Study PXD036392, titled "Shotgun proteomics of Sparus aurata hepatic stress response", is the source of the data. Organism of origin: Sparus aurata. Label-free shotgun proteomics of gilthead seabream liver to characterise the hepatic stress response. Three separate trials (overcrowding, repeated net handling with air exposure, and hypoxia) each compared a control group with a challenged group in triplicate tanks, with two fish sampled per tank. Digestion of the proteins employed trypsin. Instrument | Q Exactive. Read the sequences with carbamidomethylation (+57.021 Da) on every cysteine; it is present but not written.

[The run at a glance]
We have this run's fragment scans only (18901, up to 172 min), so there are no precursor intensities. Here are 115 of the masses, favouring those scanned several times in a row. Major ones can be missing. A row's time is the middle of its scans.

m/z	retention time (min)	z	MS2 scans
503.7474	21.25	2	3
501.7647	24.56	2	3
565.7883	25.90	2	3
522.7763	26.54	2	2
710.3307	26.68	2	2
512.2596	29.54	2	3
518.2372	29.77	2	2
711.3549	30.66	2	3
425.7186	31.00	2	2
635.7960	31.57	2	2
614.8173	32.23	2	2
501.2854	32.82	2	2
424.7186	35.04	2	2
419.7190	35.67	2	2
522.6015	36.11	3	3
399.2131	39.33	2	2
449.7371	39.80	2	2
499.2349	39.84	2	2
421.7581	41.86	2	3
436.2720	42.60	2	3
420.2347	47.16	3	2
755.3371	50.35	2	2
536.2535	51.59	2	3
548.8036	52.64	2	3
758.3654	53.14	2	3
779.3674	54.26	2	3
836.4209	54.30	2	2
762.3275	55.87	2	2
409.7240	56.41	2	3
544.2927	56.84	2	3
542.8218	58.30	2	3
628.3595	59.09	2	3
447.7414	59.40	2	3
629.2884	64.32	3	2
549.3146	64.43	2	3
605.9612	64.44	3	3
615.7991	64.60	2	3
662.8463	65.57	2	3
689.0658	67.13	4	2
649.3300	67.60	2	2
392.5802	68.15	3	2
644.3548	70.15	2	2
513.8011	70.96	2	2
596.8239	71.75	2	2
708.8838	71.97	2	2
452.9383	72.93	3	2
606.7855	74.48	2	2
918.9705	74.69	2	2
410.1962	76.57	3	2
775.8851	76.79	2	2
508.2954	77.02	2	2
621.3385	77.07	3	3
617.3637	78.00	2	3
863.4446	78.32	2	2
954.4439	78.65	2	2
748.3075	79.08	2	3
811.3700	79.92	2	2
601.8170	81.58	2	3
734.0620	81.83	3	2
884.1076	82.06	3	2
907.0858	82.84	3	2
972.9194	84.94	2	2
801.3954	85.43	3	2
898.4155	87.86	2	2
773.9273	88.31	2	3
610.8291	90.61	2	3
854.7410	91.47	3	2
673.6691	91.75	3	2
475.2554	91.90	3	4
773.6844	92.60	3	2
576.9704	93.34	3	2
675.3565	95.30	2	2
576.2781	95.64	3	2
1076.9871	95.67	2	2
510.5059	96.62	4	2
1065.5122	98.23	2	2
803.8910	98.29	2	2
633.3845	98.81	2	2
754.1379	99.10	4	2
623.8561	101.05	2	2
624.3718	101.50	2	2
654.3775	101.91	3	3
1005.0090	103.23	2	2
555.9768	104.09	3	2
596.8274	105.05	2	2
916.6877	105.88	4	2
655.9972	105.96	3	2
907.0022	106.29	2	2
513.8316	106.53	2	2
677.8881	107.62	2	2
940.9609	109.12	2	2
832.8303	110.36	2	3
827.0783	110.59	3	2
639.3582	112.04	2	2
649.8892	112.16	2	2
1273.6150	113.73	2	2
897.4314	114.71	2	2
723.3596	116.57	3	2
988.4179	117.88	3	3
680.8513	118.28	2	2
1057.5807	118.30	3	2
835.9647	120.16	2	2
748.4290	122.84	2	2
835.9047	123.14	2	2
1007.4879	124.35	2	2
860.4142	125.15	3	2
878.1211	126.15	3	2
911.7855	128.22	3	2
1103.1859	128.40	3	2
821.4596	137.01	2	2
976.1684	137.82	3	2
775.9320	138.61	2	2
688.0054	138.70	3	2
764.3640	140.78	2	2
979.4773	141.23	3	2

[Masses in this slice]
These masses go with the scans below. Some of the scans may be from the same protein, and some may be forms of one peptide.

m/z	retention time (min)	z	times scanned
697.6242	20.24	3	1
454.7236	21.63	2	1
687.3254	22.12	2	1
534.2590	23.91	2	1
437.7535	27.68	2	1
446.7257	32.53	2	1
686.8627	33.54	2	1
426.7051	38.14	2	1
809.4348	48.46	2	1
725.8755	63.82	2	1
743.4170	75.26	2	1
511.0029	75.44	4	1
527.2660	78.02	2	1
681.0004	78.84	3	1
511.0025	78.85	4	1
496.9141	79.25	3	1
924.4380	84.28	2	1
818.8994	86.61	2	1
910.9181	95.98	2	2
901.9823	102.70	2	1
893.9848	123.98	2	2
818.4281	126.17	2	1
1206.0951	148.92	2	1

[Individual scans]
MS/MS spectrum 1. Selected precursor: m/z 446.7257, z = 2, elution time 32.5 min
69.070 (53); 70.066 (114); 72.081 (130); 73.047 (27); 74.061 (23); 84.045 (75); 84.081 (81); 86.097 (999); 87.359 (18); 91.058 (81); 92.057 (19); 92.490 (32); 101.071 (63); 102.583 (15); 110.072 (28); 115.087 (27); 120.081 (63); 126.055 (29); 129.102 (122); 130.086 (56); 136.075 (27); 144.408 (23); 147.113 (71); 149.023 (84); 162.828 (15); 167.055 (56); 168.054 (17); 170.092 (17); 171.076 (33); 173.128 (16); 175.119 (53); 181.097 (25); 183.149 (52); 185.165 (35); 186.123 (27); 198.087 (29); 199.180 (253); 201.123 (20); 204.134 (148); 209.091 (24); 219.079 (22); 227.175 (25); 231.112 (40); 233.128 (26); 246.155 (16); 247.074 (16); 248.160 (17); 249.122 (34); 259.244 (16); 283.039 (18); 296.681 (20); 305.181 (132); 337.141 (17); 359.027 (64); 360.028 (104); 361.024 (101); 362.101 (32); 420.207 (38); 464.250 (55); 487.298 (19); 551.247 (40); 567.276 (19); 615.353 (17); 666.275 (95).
Identified fragments: y1 +K 147.113 | y2 +G 204.134 | y3 +T 305.181 | y4 +D 420.207 | y5 +M 551.247 | y6 +D 666.275 | b2 +II 227.175 | y1-H2O 129.102 | y1-NH3 130.086 | y2-H2O 186.123 | a2 199.180 | internal DM-CO 219.079 | internal DM 247.074 | internal DMD 362.101 | imm. T 74.061 | imm. K-NH3 84.081 | imm. L/I 86.097
Assignment: IIDMDTGK
Assignment confidence: very strong, 99%
Alternative assignments: none found
Protein: Protein disulfide-isomerase (LOC115582785, A0A671XF93)

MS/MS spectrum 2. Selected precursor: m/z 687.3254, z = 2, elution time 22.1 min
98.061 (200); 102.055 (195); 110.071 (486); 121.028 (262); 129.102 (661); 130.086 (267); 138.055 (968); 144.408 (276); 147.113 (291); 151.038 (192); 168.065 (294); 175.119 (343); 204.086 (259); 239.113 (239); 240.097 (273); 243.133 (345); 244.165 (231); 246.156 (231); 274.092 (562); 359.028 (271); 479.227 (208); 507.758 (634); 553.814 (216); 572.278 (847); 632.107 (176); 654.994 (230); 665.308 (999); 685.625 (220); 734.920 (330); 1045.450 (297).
Identified fragments: no assignments
Assignment: unknown

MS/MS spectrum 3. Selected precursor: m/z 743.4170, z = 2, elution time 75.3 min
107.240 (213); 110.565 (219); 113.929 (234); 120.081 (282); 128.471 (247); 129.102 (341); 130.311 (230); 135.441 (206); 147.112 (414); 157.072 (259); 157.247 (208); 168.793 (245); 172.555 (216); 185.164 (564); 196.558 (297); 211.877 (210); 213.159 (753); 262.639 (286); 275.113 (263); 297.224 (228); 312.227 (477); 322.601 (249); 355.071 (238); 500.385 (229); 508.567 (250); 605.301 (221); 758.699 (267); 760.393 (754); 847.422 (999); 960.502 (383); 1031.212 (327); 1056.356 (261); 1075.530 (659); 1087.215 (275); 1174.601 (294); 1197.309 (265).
Identified fragments: y7 760.393 | y8 +S 847.422 | y9 +I 960.502 | y10 +D 1075.530 | y11 +V 1174.601 | b2 +LV 213.159 | b3 +V 312.227 | a2 185.164
Assignment: LVVVDISPAQTSTR
Assignment confidence: strong, 90%
Alternative assignments: none found
Protein: sn-1-specific diacylglycerol lipase ABHD11 (ABHD11, A0A671X5T7)

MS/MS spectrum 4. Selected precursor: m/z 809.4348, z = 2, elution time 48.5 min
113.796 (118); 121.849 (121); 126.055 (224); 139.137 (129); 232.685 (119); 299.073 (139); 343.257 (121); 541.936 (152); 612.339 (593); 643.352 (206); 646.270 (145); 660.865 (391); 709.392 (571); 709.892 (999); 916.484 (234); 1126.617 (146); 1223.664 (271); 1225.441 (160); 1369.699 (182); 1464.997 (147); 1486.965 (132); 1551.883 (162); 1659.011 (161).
Identified fragments: y6 643.352 | y9 +TTA 916.484 | y11 +PL 1126.617 | y12 +P 1223.664 | y12++ 612.339 | y13++ +P 660.865 | y14++ +P 709.392
Assignment: AEPPPPLTTAPAQATR
Assignment confidence: strong, 90%
Alternative assignments: none found
Protein: Family with sequence similarity 162 member A (FAM162A, A0A671W726)

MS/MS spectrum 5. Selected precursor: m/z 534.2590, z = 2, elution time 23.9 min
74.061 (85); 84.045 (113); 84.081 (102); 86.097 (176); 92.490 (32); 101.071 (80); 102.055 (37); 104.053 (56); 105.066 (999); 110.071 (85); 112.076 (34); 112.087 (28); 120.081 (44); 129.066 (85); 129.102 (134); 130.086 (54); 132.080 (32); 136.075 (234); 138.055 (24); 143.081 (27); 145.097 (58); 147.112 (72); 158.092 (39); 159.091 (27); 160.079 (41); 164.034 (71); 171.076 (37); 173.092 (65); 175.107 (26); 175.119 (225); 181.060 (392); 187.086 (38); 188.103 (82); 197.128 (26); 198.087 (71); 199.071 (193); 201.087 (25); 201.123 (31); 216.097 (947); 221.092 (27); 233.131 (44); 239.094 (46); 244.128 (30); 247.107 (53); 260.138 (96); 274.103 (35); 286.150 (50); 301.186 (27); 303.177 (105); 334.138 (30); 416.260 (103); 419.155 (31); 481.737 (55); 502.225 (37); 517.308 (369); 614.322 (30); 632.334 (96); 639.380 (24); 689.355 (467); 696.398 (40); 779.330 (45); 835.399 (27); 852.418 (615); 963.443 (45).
Identified fragments: y1 +R 175.119 | y2 +Q 303.177 | y3 +I 416.260 | y4 +T 517.308 | y5 +D 632.334 | y6 +G 689.355 | y7 +Y 852.418 | b2 +SQ 216.097 | y1-NH3 158.092 | y2-NH3 286.150 | y5-H2O 614.322 | y7-NH3 835.399 | y8-NH3 963.443 | y8-H2O++ 481.737 | b2-H2O 198.087 | b2-NH3 199.071 | b4-NH3 419.155 | a2 188.103 | internal YG 221.092 | internal GDT 274.103 | imm. T 74.061 | imm. Q-NH3 84.045 | imm. L/I 86.097 | imm. Q 101.071 | imm. R-NH3 112.087 | imm. Y 136.075
Assignment: SQYGDTIQR
Assignment confidence: very strong, 99%
Alternative assignments: none found
Protein: Sidoreflexin (SFXN2, A0A671XAI1)

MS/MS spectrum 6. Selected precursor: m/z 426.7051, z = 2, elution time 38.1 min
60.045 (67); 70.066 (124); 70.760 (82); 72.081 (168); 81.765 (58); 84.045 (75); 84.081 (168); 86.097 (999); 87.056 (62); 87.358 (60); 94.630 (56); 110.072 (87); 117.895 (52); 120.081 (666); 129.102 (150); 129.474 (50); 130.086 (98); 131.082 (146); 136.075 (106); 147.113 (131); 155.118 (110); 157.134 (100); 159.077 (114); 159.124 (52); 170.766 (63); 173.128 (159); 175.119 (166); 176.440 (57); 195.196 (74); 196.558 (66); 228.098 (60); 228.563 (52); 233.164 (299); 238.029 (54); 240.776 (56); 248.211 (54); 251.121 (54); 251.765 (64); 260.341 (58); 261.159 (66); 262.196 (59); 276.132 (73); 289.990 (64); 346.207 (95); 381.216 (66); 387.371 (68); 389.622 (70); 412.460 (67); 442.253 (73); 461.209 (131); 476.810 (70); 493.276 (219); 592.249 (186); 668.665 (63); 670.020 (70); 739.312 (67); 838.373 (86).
Identified fragments: y1 +R 175.119 | y4 +NGD 461.209 | y5 +M 592.249 | y6 +F 739.312 | b2 +LF 261.159 | a2 233.164 | imm. L/I 86.097 | imm. N 87.056 | imm. F 120.081
Assignment: LFMNGDR
Assignment confidence: strong, 90%
Alternative assignments: none found
Protein: Protein disulfide-isomerase (LOC115582785, A0A671XF93)

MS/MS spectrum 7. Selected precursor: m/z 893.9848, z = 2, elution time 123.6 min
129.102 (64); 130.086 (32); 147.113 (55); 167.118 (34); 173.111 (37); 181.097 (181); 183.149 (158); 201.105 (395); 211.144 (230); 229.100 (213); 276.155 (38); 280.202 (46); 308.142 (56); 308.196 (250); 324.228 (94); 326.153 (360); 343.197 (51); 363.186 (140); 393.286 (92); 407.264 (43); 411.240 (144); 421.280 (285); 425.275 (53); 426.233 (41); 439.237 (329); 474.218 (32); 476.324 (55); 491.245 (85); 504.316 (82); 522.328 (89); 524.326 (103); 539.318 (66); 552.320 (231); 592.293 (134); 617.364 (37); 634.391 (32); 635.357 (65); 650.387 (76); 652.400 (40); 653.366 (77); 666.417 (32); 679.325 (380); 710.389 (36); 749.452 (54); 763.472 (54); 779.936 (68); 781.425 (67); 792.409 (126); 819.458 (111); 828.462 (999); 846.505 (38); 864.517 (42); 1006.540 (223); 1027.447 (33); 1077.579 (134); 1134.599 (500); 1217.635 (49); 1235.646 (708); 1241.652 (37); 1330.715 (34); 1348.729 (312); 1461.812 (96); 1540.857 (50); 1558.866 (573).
Identified fragments: y1 +K 147.113 | y2 +E 276.155 | y3 +S 363.186 | y4 +Q 491.245 | y5 +T 592.293 | y6 +S 679.325 | y7 +I 792.409 | y9 +LT 1006.540 | y10 +A 1077.579 | y11 +G 1134.599 | y12 +T 1235.646 | y13 +L 1348.729 | y14 +L 1461.812 | y15 +P 1558.866 | y15++ 779.936 | y16++ +P 828.462 | b2 +MP 229.100 | b3 +P 326.153 | b4 +L 439.237 | b5 +L 552.320 | b6 +T 653.366 | b7 +G 710.389 | b8 +A 781.425 | y1-H2O 129.102 | y1-NH3 130.086 | y4-NH3 474.218 | y12-H2O 1217.635 | y13-H2O 1330.715 | y15-H2O 1540.857 | y16-H2O++ 819.458 | b3-H2O 308.142 | b6-H2O 635.357 | a2 201.105 | a4 411.240 | a5 524.326 | internal PL-CO 183.149 | internal PL 211.144 | internal PPL 308.196 | internal PLL 324.228 | internal LTGA 343.197 | internal PPLL 421.280 | internal PLLT 425.275 | internal PPLLT 522.328
Assignment: MPPLLTGALTISTQSEK
Assignment confidence: very strong, 99%
Alternative assignments: none found
Protein: Ependymin-2-like (LOC115590600, A0A671U347)

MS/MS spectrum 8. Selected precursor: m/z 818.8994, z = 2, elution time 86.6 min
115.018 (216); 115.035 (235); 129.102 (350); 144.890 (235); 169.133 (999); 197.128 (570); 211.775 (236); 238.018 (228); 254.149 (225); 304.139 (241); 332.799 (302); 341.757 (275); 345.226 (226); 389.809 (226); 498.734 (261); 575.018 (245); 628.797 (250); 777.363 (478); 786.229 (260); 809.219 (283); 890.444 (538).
Identified fragments: y7 777.363 | y8 +L 890.444 | b2 +PV 197.128 | b3 +G 254.149 | y1-H2O 129.102 | a2 169.133
Assignment: PVGSMQFLGDEETVK
Assignment confidence: strong, 90%
Alternative assignments: none found
Protein: a variant or close relative of Phosphoglycerate mutase (LOC115596456, A0A671YQM0)

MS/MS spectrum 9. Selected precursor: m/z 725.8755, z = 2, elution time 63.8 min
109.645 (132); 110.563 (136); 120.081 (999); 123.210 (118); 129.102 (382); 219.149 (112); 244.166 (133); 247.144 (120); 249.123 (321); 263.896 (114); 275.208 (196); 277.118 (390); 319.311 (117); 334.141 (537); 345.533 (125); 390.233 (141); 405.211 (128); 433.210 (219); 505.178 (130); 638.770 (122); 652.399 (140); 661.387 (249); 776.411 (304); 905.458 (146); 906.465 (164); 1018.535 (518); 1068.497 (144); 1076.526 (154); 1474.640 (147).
Identified fragments: y2 +KK 275.208 | y3 +D 390.233 | y6 +GTL 661.387 | y7 +D 776.411 | y8 +E 905.458 | y9 +L 1018.535 | b3 +ADF 334.141 | b4 +V 433.210 | y1-H2O 129.102 | a4 405.211 | internal FV-CO 219.149 | internal FV 247.144 | imm. F 120.081 | y8 13C 906.465
Assignment: ADFVLEDGTLDKK
Assignment confidence: very strong, 99%
Alternative assignments: none found
Protein: Protein disulfide-isomerase (LOC115582785, A0A671XF93)

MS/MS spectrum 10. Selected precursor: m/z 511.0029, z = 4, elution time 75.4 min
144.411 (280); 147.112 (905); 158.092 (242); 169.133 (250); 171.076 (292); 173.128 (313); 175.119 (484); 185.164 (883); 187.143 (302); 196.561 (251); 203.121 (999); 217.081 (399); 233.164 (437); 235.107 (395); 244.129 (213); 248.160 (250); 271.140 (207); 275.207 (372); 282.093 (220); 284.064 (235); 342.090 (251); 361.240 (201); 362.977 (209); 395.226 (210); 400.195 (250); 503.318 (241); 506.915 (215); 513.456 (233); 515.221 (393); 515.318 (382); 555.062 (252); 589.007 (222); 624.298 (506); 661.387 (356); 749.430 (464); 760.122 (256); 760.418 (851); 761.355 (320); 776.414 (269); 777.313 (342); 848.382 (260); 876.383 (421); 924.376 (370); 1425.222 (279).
Compared with scan 9, this peptide measures about 590.25 Da heavier. Shared peaks include that scan's y2, y6 and y7. Moved by the same mass: scan 9's b3 to 924.376 (b8 here).
Identified fragments: y1 +K 147.112 | y2 +K 275.207 | y4 +LD 503.318 | y6 +GT 661.387 | y7 +D 776.414 | b7 777.313 | b8 +F 924.376 | a2 235.107 | internal DGRA 400.195
Assignment: FDDGRADFVLEDGTLDKK
Assignment confidence: strong, 90%
Alternative assignments: none found
Protein: Protein disulfide-isomerase (LOC115582785, A0A671XF93)

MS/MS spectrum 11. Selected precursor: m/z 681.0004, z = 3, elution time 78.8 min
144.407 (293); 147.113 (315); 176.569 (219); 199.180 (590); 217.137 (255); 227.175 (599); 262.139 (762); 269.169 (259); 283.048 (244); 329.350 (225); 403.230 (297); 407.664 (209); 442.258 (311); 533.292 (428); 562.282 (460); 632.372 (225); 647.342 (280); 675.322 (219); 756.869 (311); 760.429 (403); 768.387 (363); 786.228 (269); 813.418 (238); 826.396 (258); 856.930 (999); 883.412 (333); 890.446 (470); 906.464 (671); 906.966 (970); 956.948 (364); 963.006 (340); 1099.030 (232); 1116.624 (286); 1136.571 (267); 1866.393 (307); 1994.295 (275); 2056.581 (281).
Identified fragments: y1 +K 147.113 | y2 +D 262.139 | y5 +GTL 533.292 | y8 +LED 890.446 | y10 +FV 1136.571 | y14++ 768.387 | y16++ +DD 883.412 | y17++ +F 956.948 | prec-NH3+++ 675.322
Assignment: KFDDGRADFVLEDGTLDK
Assignment confidence: strong, 90%
Alternative assignments: none found
Protein: Protein disulfide-isomerase (LOC115582785, A0A671XF93)

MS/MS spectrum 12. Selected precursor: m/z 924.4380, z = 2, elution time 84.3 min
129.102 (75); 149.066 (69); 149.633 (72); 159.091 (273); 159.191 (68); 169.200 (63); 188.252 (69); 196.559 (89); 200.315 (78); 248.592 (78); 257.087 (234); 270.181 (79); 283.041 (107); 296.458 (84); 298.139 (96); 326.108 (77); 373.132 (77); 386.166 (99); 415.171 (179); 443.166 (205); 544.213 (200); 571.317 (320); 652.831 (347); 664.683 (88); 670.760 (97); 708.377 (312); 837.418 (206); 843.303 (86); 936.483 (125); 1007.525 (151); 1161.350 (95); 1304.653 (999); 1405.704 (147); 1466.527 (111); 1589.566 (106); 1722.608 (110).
Identified fragments: y5 571.317 | y6 +H 708.377 | y7 +E 837.418 | y8 +V 936.483 | y9 +A 1007.525 | y12 +PEA 1304.653 | y12++ 652.831 | y13 +T 1405.704 | b3 +[+27.9949]-GGN 257.087 | b4 +W 443.166 | b5 +T 544.213 | a4 415.171 | internal PEA 298.139 | imm. W 159.091
Assignment: [+27.9949]-GGNWTPEAAVEHPEAVR
Assignment confidence: strong, 85%
Alternative assignments: something unlisted [very weak, 15%]
Protein: Betaine--homocysteine S-methyltransferase 1-like (LOC115582329, A0A671UZA2)

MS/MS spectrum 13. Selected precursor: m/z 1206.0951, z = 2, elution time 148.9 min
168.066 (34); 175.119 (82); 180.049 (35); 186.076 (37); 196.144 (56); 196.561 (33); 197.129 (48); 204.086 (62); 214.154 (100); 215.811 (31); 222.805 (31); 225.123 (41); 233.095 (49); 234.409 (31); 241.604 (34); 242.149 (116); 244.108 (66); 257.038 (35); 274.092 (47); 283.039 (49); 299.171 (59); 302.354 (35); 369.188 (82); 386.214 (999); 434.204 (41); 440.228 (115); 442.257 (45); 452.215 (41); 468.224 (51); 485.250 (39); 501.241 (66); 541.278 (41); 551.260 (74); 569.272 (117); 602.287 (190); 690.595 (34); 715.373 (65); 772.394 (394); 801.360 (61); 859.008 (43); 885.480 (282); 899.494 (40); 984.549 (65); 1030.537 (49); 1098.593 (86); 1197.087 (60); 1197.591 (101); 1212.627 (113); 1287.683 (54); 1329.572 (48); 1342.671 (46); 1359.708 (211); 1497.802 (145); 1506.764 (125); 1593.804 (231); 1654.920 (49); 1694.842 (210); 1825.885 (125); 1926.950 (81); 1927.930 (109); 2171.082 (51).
Identified fragments: y1 +R 175.119 | y3 +PN 386.214 | y4 +D 501.241 | y5 +T 602.287 | y6 +I 715.373 | y7 +G 772.394 | y8 +I 885.480 | y9 +V 984.549 | y10 +N 1098.593 | y11 +N 1212.627 | y12 +F 1359.708 | y13 +F 1506.764 | y14 +S 1593.804 | y15 +T 1694.842 | y16 +M 1825.885 | y17 +T 1926.950 | b2 +QL 242.149 | b3 +G 299.171 | b4 +W 485.250 | y3-NH3 369.188 | y10-NH3++ 541.278 | y12-NH3 1342.671 | b2-NH3 225.123 | b4-NH3 468.224 | b5-NH3 569.272 | b7-NH3 801.360 | a2 214.154 | prec-H2O++ 1197.087 | prec-NH3++ 1197.591 | internal TM 233.095 | internal GW 244.108
Assignment: QLGWTMTSFFNNVIGITDPNR
Assignment confidence: very strong, 99%
Alternative assignments: none found
Protein: Ependymin-2-like (LOC115590600, A0A671U347)

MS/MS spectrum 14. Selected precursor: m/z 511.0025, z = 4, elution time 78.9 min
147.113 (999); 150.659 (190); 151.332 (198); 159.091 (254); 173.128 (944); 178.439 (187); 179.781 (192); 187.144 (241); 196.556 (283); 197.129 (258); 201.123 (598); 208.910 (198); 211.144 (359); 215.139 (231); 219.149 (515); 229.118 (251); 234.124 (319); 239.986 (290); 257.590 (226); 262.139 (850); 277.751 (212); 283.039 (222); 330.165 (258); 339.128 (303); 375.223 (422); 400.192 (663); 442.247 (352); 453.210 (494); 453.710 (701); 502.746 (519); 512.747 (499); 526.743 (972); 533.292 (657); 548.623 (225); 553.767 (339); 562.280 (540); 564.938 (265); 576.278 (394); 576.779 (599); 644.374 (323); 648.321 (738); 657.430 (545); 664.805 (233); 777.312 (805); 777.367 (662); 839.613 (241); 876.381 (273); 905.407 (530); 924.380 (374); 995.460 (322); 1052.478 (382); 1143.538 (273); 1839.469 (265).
The same neutral mass as scan 11, in a different charge state and at about the same time. The peaks in common include that scan's y1, y2 and y5.
Identified fragments: y1 +K 147.113 | y2 +D 262.139 | y3 +L 375.223 | y5 +GT 533.292 | y6 +D 648.321 | y7 +E 777.367 | b8 905.407 | b8++ 453.210 | b9 +F 1052.478 | b9++ 526.743 | b10++ +V 576.278 | internal TLD 330.165 | internal DGRA 400.192
Assignment: KFDDGRADFVLEDGTLDK
Assignment confidence: very strong, 99%
Alternative assignments: none found
Protein: Protein disulfide-isomerase (LOC115582785, A0A671XF93)

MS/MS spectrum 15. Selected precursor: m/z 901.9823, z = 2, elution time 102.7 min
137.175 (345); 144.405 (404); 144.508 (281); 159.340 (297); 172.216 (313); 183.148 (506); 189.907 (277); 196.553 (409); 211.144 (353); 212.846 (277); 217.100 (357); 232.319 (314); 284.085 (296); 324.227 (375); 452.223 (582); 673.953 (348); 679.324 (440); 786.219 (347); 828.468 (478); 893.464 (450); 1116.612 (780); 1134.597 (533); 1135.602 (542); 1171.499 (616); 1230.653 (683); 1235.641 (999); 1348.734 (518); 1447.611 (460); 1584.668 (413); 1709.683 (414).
Compared with scan 7, the neutral mass is about 16.00 Da heavier. Recurring here: scan 7's y6, y11, y12, y13 and y16++.
Identified fragments: y6 679.324 | y8 +TI 893.464 | y11 +GAL 1134.597 | y12 +T 1235.641 | y13 +L 1348.734 | y16++ +PPL 828.468 | a2 217.100 | internal PLL 324.227 | y11 13C 1135.602
Assignment: M[+15.9949]PPLLTGALTISTQSEK
Assignment confidence: strong, 90%
Alternative assignments: none found
Protein: Ependymin-2-like (LOC115590600, A0A671U347)

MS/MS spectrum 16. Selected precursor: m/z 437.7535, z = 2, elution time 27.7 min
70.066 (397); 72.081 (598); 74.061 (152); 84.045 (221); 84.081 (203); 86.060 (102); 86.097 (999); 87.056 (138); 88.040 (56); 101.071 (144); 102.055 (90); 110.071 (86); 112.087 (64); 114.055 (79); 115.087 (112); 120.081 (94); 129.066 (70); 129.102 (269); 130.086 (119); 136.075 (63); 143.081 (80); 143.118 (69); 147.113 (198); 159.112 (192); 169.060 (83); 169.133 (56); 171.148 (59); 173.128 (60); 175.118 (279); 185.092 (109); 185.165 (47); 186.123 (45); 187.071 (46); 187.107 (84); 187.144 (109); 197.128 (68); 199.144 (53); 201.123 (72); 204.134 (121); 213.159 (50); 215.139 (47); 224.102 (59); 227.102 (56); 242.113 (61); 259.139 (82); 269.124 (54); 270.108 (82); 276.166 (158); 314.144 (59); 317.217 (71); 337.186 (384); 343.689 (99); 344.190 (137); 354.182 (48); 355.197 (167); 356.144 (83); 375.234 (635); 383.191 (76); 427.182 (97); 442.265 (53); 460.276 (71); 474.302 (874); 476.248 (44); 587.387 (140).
Identified fragments: y1 +R 175.118 | y2 +T 276.166 | y3 +V 375.234 | y4 +V 474.302 | y5 +I 587.387 | b2 +EG 187.071 | y2-NH3 259.139 | b2-H2O 169.060 | b3-H2O 270.108 | b4-H2O 383.191 | a1 102.055 | internal VV-CO 171.148 | internal VT-CO 173.128 | internal IV-CO 185.165 | internal TI-CO 187.144 | internal TI-H2O 197.128 | internal VV 199.144 | internal VT 201.123 | internal IV 213.159 | internal TI 215.139 | imm. V 72.081 | imm. T 74.061 | imm. E-H2O 84.045 | imm. L/I 86.097 | imm. R-NH3 112.087
Assignment: EGTIVVTR
Assignment confidence: very strong, 99%
Alternative assignments: none found
Protein: mannose-1-phosphate guanylyltransferase (GMPPB, A0A671XWE4)

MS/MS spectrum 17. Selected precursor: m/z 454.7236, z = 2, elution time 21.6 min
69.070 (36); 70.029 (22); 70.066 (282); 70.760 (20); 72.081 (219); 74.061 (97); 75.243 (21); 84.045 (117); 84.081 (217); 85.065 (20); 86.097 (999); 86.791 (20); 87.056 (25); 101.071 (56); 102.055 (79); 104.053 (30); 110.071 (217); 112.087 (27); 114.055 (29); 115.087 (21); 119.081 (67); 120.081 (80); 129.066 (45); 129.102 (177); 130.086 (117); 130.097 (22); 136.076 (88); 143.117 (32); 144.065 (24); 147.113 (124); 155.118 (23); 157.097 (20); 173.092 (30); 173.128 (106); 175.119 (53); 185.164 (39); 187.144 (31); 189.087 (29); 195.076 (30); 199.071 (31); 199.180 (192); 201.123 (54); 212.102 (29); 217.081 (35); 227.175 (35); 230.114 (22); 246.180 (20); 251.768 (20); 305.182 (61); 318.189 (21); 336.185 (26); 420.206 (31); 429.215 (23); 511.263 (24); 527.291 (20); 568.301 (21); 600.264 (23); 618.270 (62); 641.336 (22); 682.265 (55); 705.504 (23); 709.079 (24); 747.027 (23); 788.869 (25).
Relative to scan 1, the neutral mass is about 16.00 Da heavier. The peaks in common include scan 1's b2, y1, y3 and y4. Shifted by that mass: that scan's y6 to 682.265.
Identified fragments: y1 +K 147.113 | y3 +TG 305.182 | y4 +D 420.206 | y6 +DM[+15.9949] 682.265 | b2 +II 227.175 | y1-H2O 129.102 | y1-NH3 130.086 | y6-CH4SO 618.270 | a2 199.180 | imm. T 74.061 | imm. K-NH3 84.081 | imm. L/I 86.097 | imm. M 104.053
Assignment: IIDM[+15.9949]DTGK
Assignment confidence: strong, 95%
Alternative assignments: none found
Protein: Protein disulfide-isomerase (LOC115582785, A0A671XF93)

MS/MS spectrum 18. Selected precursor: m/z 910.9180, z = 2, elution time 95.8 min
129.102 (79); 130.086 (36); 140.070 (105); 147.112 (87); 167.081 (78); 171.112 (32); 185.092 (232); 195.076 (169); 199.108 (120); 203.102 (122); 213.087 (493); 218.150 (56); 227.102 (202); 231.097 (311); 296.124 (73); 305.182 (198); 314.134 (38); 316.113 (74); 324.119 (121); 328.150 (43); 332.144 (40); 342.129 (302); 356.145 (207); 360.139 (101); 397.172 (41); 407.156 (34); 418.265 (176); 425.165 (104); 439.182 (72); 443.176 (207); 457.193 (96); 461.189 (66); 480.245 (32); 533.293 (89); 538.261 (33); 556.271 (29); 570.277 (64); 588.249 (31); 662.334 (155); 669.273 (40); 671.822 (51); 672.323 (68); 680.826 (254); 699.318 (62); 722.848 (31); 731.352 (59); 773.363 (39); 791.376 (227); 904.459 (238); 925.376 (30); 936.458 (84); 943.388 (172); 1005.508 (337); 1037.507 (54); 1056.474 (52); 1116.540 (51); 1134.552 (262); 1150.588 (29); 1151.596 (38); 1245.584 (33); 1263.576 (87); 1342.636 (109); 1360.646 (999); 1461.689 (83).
Identified fragments: y1 +K 147.112 | y2 +A 218.150 | y3 +S 305.182 | y4 +I 418.265 | y5 +D 533.293 | y6 +E 662.334 | y7 +E 791.376 | y8 +L 904.459 | y9 +T 1005.508 | y10 +E 1134.552 | y12 +PE 1360.646 | y12++ 680.826 | y13 +T 1461.689 | y13++ 731.352 | b2 +ET 231.097 | b3 +E 360.139 | b4 +T 461.189 | y1-H2O 129.102 | y1-NH3 130.086 | y7-H2O 773.363 | y10-H2O 1116.540 | y11-H2O 1245.584 | y12-H2O 1342.636 | y12-H2O++ 671.822 | b2-H2O 213.087 | b3-H2O 342.129 | b4-H2O 443.176 | b6-H2O 669.273 | a2 203.102 | a3 332.144 | internal TP-CO 171.112 | internal TP 199.108 | internal PE 227.102 | internal ETP 328.150 | internal PEE 356.145 | internal ETPE 457.193 | internal PEETL 570.277 | internal PEETLE 699.318 | y12-H2O++ 13C 672.323
Assignment: ETETPEETLEEDISAK
Assignment confidence: very strong, 99%
Alternative assignments: none found
Protein: Protein disulfide-isomerase (LOC115582785, A0A671XF93)

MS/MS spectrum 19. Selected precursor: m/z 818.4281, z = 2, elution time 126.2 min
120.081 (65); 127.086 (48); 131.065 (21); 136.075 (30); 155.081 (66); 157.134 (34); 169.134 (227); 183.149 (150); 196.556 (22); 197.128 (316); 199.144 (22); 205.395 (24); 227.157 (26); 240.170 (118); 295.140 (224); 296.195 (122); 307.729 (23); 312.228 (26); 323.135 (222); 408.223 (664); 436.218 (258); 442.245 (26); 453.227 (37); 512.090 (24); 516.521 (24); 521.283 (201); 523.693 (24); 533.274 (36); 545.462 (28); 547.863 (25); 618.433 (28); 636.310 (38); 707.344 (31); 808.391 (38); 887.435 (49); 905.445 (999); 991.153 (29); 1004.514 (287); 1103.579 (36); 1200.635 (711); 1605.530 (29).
Identified fragments: y4 521.283 | y5 +D 636.310 | y6 +A 707.344 | y7 +T 808.391 | y8 +P 905.445 | y8++ 453.227 | y9 +V 1004.514 | y10 +V 1103.579 | y11 +P 1200.635 | b4 323.135 | b5 +I 436.218 | b6 +P 533.274 | y8-H2O 887.435 | a4 295.140 | a5 408.223 | internal GP-CO 127.086 | internal GP 155.081 | internal PV-CO 169.134 | internal PV 197.128 | internal VV 199.144 | internal PVV 296.195 | imm. F 120.081
Assignment: [-17.0265]-QGGPIPVVPTADFQAR
Assignment confidence: very strong, 99%
Alternative assignments: none found
Protein: glutamate dehydrogenase [NAD(P)(+)] (GLUD2, A0A671YX47)

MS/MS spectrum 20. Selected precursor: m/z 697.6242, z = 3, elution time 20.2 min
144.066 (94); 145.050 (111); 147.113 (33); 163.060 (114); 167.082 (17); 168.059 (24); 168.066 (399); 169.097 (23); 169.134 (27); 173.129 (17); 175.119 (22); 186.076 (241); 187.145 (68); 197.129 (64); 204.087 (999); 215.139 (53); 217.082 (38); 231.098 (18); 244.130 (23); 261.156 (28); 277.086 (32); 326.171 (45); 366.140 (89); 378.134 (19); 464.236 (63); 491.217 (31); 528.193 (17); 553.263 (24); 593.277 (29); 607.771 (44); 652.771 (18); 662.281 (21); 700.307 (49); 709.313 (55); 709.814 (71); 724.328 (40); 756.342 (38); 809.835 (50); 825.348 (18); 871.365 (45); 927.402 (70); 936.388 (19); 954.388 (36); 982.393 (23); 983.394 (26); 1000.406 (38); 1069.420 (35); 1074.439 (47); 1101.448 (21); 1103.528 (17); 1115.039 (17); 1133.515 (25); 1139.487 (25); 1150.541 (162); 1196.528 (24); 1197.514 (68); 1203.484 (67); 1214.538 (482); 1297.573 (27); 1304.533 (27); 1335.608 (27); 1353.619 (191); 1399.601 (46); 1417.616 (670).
Identified fragments: y1 +K 147.113 | y2 +N 261.156 | y4 +YE 553.263 | y6 +GN 724.328 | y7 +M[+15.9949] 871.365 | y8 +E 1000.406 | y9 +T 1101.448 | b2 +LT 215.139 | b4 +EM[+15.9949] 491.217 | b6 +GN 662.281 | b7 +Y 825.348 | b8 +E 954.388 | y2-NH3 244.130 | y8-H2O 982.393 | b2-H2O 197.129 | b3-H2O 326.171 | a2 187.145 | HexNAc fragment oxonium 144.066 | HexNAc-2H2O oxonium 168.066 | HexNAc-H2O oxonium 186.076 | HexNAc oxonium 204.087 | HexHexNAc oxonium 366.140 | Hex2HexNAc oxonium 528.193 | Y0++ 607.771 | Y1++ 709.313 | Y0 1214.538 | Y1 1417.616 | internal TE 231.098 | internal EM[+15.9949] 277.086 | internal TEM[+15.9949] 378.134 | Y1++ 13C 709.814 | y8-H2O 13C 983.394
Assignment: LTEM[+15.9949]GNYENK carrying about 876 Da of N-glycan of unsettled composition
Assignment confidence: strong, 90%
Alternative assignments: none found
Protein: Ependymin-2-like (LOC115590600, A0A671U347)

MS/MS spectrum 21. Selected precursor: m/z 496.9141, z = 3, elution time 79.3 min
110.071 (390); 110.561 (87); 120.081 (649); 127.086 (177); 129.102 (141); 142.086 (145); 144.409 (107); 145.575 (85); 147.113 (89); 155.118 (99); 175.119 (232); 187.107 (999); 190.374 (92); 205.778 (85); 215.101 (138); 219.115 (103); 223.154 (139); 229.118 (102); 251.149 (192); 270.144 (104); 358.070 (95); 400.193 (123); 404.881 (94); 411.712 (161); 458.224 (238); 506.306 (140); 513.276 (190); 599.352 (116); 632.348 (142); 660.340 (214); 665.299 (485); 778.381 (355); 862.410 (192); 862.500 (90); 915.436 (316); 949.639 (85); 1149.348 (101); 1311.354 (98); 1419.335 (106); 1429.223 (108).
Identified fragments: y1 +R 175.119 | y2++ +D 145.575 | y5 +NNF 665.299 | y6 +I 778.381 | y7 +H 915.436 | y7++ 458.224 | b2 +DV 215.101 | a2 187.107 | internal LH-CO 223.154 | internal LH 251.149 | imm. H 110.071 | imm. F 120.081
Assignment: DVM[+15.9949]VLHINNFDR
Assignment confidence: very strong, 99%
Alternative assignments: none found
Protein: Protein disulfide-isomerase (LOC115582785, A0A671XF93)

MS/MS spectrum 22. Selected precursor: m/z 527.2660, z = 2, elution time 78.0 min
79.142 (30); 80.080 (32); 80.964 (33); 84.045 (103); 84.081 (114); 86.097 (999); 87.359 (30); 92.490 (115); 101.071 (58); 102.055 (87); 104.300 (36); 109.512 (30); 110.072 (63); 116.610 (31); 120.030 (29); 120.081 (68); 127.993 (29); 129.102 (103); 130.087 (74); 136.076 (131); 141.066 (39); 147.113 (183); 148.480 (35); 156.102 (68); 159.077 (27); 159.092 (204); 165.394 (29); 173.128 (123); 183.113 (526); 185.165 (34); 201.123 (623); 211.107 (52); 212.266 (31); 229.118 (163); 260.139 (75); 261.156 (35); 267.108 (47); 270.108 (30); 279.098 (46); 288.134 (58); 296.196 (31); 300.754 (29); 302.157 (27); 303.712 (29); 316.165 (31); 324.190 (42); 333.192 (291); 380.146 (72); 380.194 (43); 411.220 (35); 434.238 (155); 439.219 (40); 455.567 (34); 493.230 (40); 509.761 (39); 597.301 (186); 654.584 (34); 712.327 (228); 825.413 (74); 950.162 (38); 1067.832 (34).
Identified fragments: y1 +K 147.113 | y2 +W 333.192 | y3 +T 434.238 | y4 +Y 597.301 | y5 +D 712.327 | y6 +L 825.413 | b2 +EV 229.118 | y1-H2O 129.102 | y1-NH3 130.087 | y2-NH3 316.165 | b2-H2O 211.107 | b3-H2O 324.190 | b4-H2O 439.219 | a1 102.055 | a2 201.123 | internal TW-CO 260.139 | internal DY 279.098 | internal TW 288.134 | internal DYT 380.146 | internal LDYT 493.230 | imm. E-H2O 84.045 | imm. K-NH3 84.081 | imm. L/I 86.097 | imm. Y 136.076 | imm. W 159.092
Assignment: EVLDYTWK
Assignment confidence: very strong, 99%
Alternative assignments: none found
Protein: Protein disulfide-isomerase (LOC115582785, A0A671XF93)

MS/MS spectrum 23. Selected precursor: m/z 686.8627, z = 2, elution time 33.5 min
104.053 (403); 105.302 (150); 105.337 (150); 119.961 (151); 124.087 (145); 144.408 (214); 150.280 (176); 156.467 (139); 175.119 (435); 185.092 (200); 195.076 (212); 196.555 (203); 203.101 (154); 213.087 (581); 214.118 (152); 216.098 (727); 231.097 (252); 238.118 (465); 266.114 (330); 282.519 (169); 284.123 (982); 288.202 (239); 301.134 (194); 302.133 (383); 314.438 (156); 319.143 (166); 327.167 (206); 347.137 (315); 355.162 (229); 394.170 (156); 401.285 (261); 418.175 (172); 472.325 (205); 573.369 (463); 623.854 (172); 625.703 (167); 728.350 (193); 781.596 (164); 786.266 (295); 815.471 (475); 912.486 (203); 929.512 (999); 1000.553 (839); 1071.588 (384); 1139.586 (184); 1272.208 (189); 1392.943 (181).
Identified fragments: y1 +R 175.119 | y2 +I 288.202 | y3 +L 401.285 | y4 +A 472.325 | y5 +T 573.369 | y7 +QN 815.471 | y8 +N 929.512 | y9 +A 1000.553 | y10 +A 1071.588 | b2 +ET 231.097 | b3 +A 302.133 | y8-NH3 912.486 | b2-H2O 213.087 | b3-H2O 284.123 | b4-H2O 355.162 | a2 203.101 | internal AAA 214.118 | internal NT 216.098
Assignment: ETAAANQNTALIR
Assignment confidence: very strong, 99%
Alternative assignments: none found
Protein: 2-oxoadipate dehydrogenase complex component E1 (DHTKD1, A0A671UUT2)

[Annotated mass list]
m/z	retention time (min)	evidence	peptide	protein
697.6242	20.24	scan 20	LTEM[+15.9949]GNYENK, glycosylated (about 876 Da of glycan, composition uncertain)	Ependymin-2-like (A0A671U347)
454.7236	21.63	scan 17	IIDM[+15.9949]DTGK	Protein disulfide-isomerase (A0A671XF93)
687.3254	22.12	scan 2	unknown	-
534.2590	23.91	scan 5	SQYGDTIQR	SFXN2
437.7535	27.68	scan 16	EGTIVVTR	GMPPB
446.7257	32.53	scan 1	IIDMDTGK	Protein disulfide-isomerase (A0A671XF93)
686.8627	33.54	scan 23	ETAAANQNTALIR	DHTKD1
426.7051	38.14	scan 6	LFMNGDR	Protein disulfide-isomerase (A0A671XF93)
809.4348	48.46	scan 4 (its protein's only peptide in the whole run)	AEPPPPLTTAPAQATR	FAM162A (rests on one peptide)
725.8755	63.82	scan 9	ADFVLEDGTLDKK	Protein disulfide-isomerase (A0A671XF93)
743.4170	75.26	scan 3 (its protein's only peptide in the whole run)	LVVVDISPAQTSTR	ABHD11 (rests on one peptide)
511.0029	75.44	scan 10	FDDGRADFVLEDGTLDKK	Protein disulfide-isomerase (A0A671XF93)
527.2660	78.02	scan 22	EVLDYTWK	Protein disulfide-isomerase (A0A671XF93)
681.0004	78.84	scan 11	KFDDGRADFVLEDGTLDK	Protein disulfide-isomerase (A0A671XF93)
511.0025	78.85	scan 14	KFDDGRADFVLEDGTLDK	Protein disulfide-isomerase (A0A671XF93)
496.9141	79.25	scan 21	DVM[+15.9949]VLHINNFDR	Protein disulfide-isomerase (A0A671XF93)
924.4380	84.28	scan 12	[+27.9949]-GGNWTPEAAVEHPEAVR	Betaine--homocysteine S-methyltransferase 1-like (A0A671UZA2)
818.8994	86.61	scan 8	PVGSMQFLGDEETVK	a variant or close relative of Phosphoglycerate mutase (A0A671YQM0)
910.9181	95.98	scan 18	ETETPEETLEEDISAK	Protein disulfide-isomerase (A0A671XF93)
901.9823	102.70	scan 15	M[+15.9949]PPLLTGALTISTQSEK	Ependymin-2-like (A0A671U347)
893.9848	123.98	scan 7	MPPLLTGALTISTQSEK	Ependymin-2-like (A0A671U347)
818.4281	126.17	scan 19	[-17.0265]-QGGPIPVVPTADFQAR	GLUD2
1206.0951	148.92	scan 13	QLGWTMTSFFNNVIGITDPNR	Ependymin-2-like (A0A671U347)

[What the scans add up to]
- Scans 1, 6, 9, 10, 11, 14, 17, 18, 21 and 22: 8 peptides of Protein disulfide-isomerase (LOC115582785, A0A671XF93). These scans cover residues 33-48, 72-83, 151-157, 255-273, 366-373 and 500-507 of its 604 residues.
- Scans 7, 13, 15 and 20: 3 peptides of Ependymin-2-like (LOC115590600, A0A671U347). These scans cover residues 24-40, 58-67 and 162-182 of its 213 residues.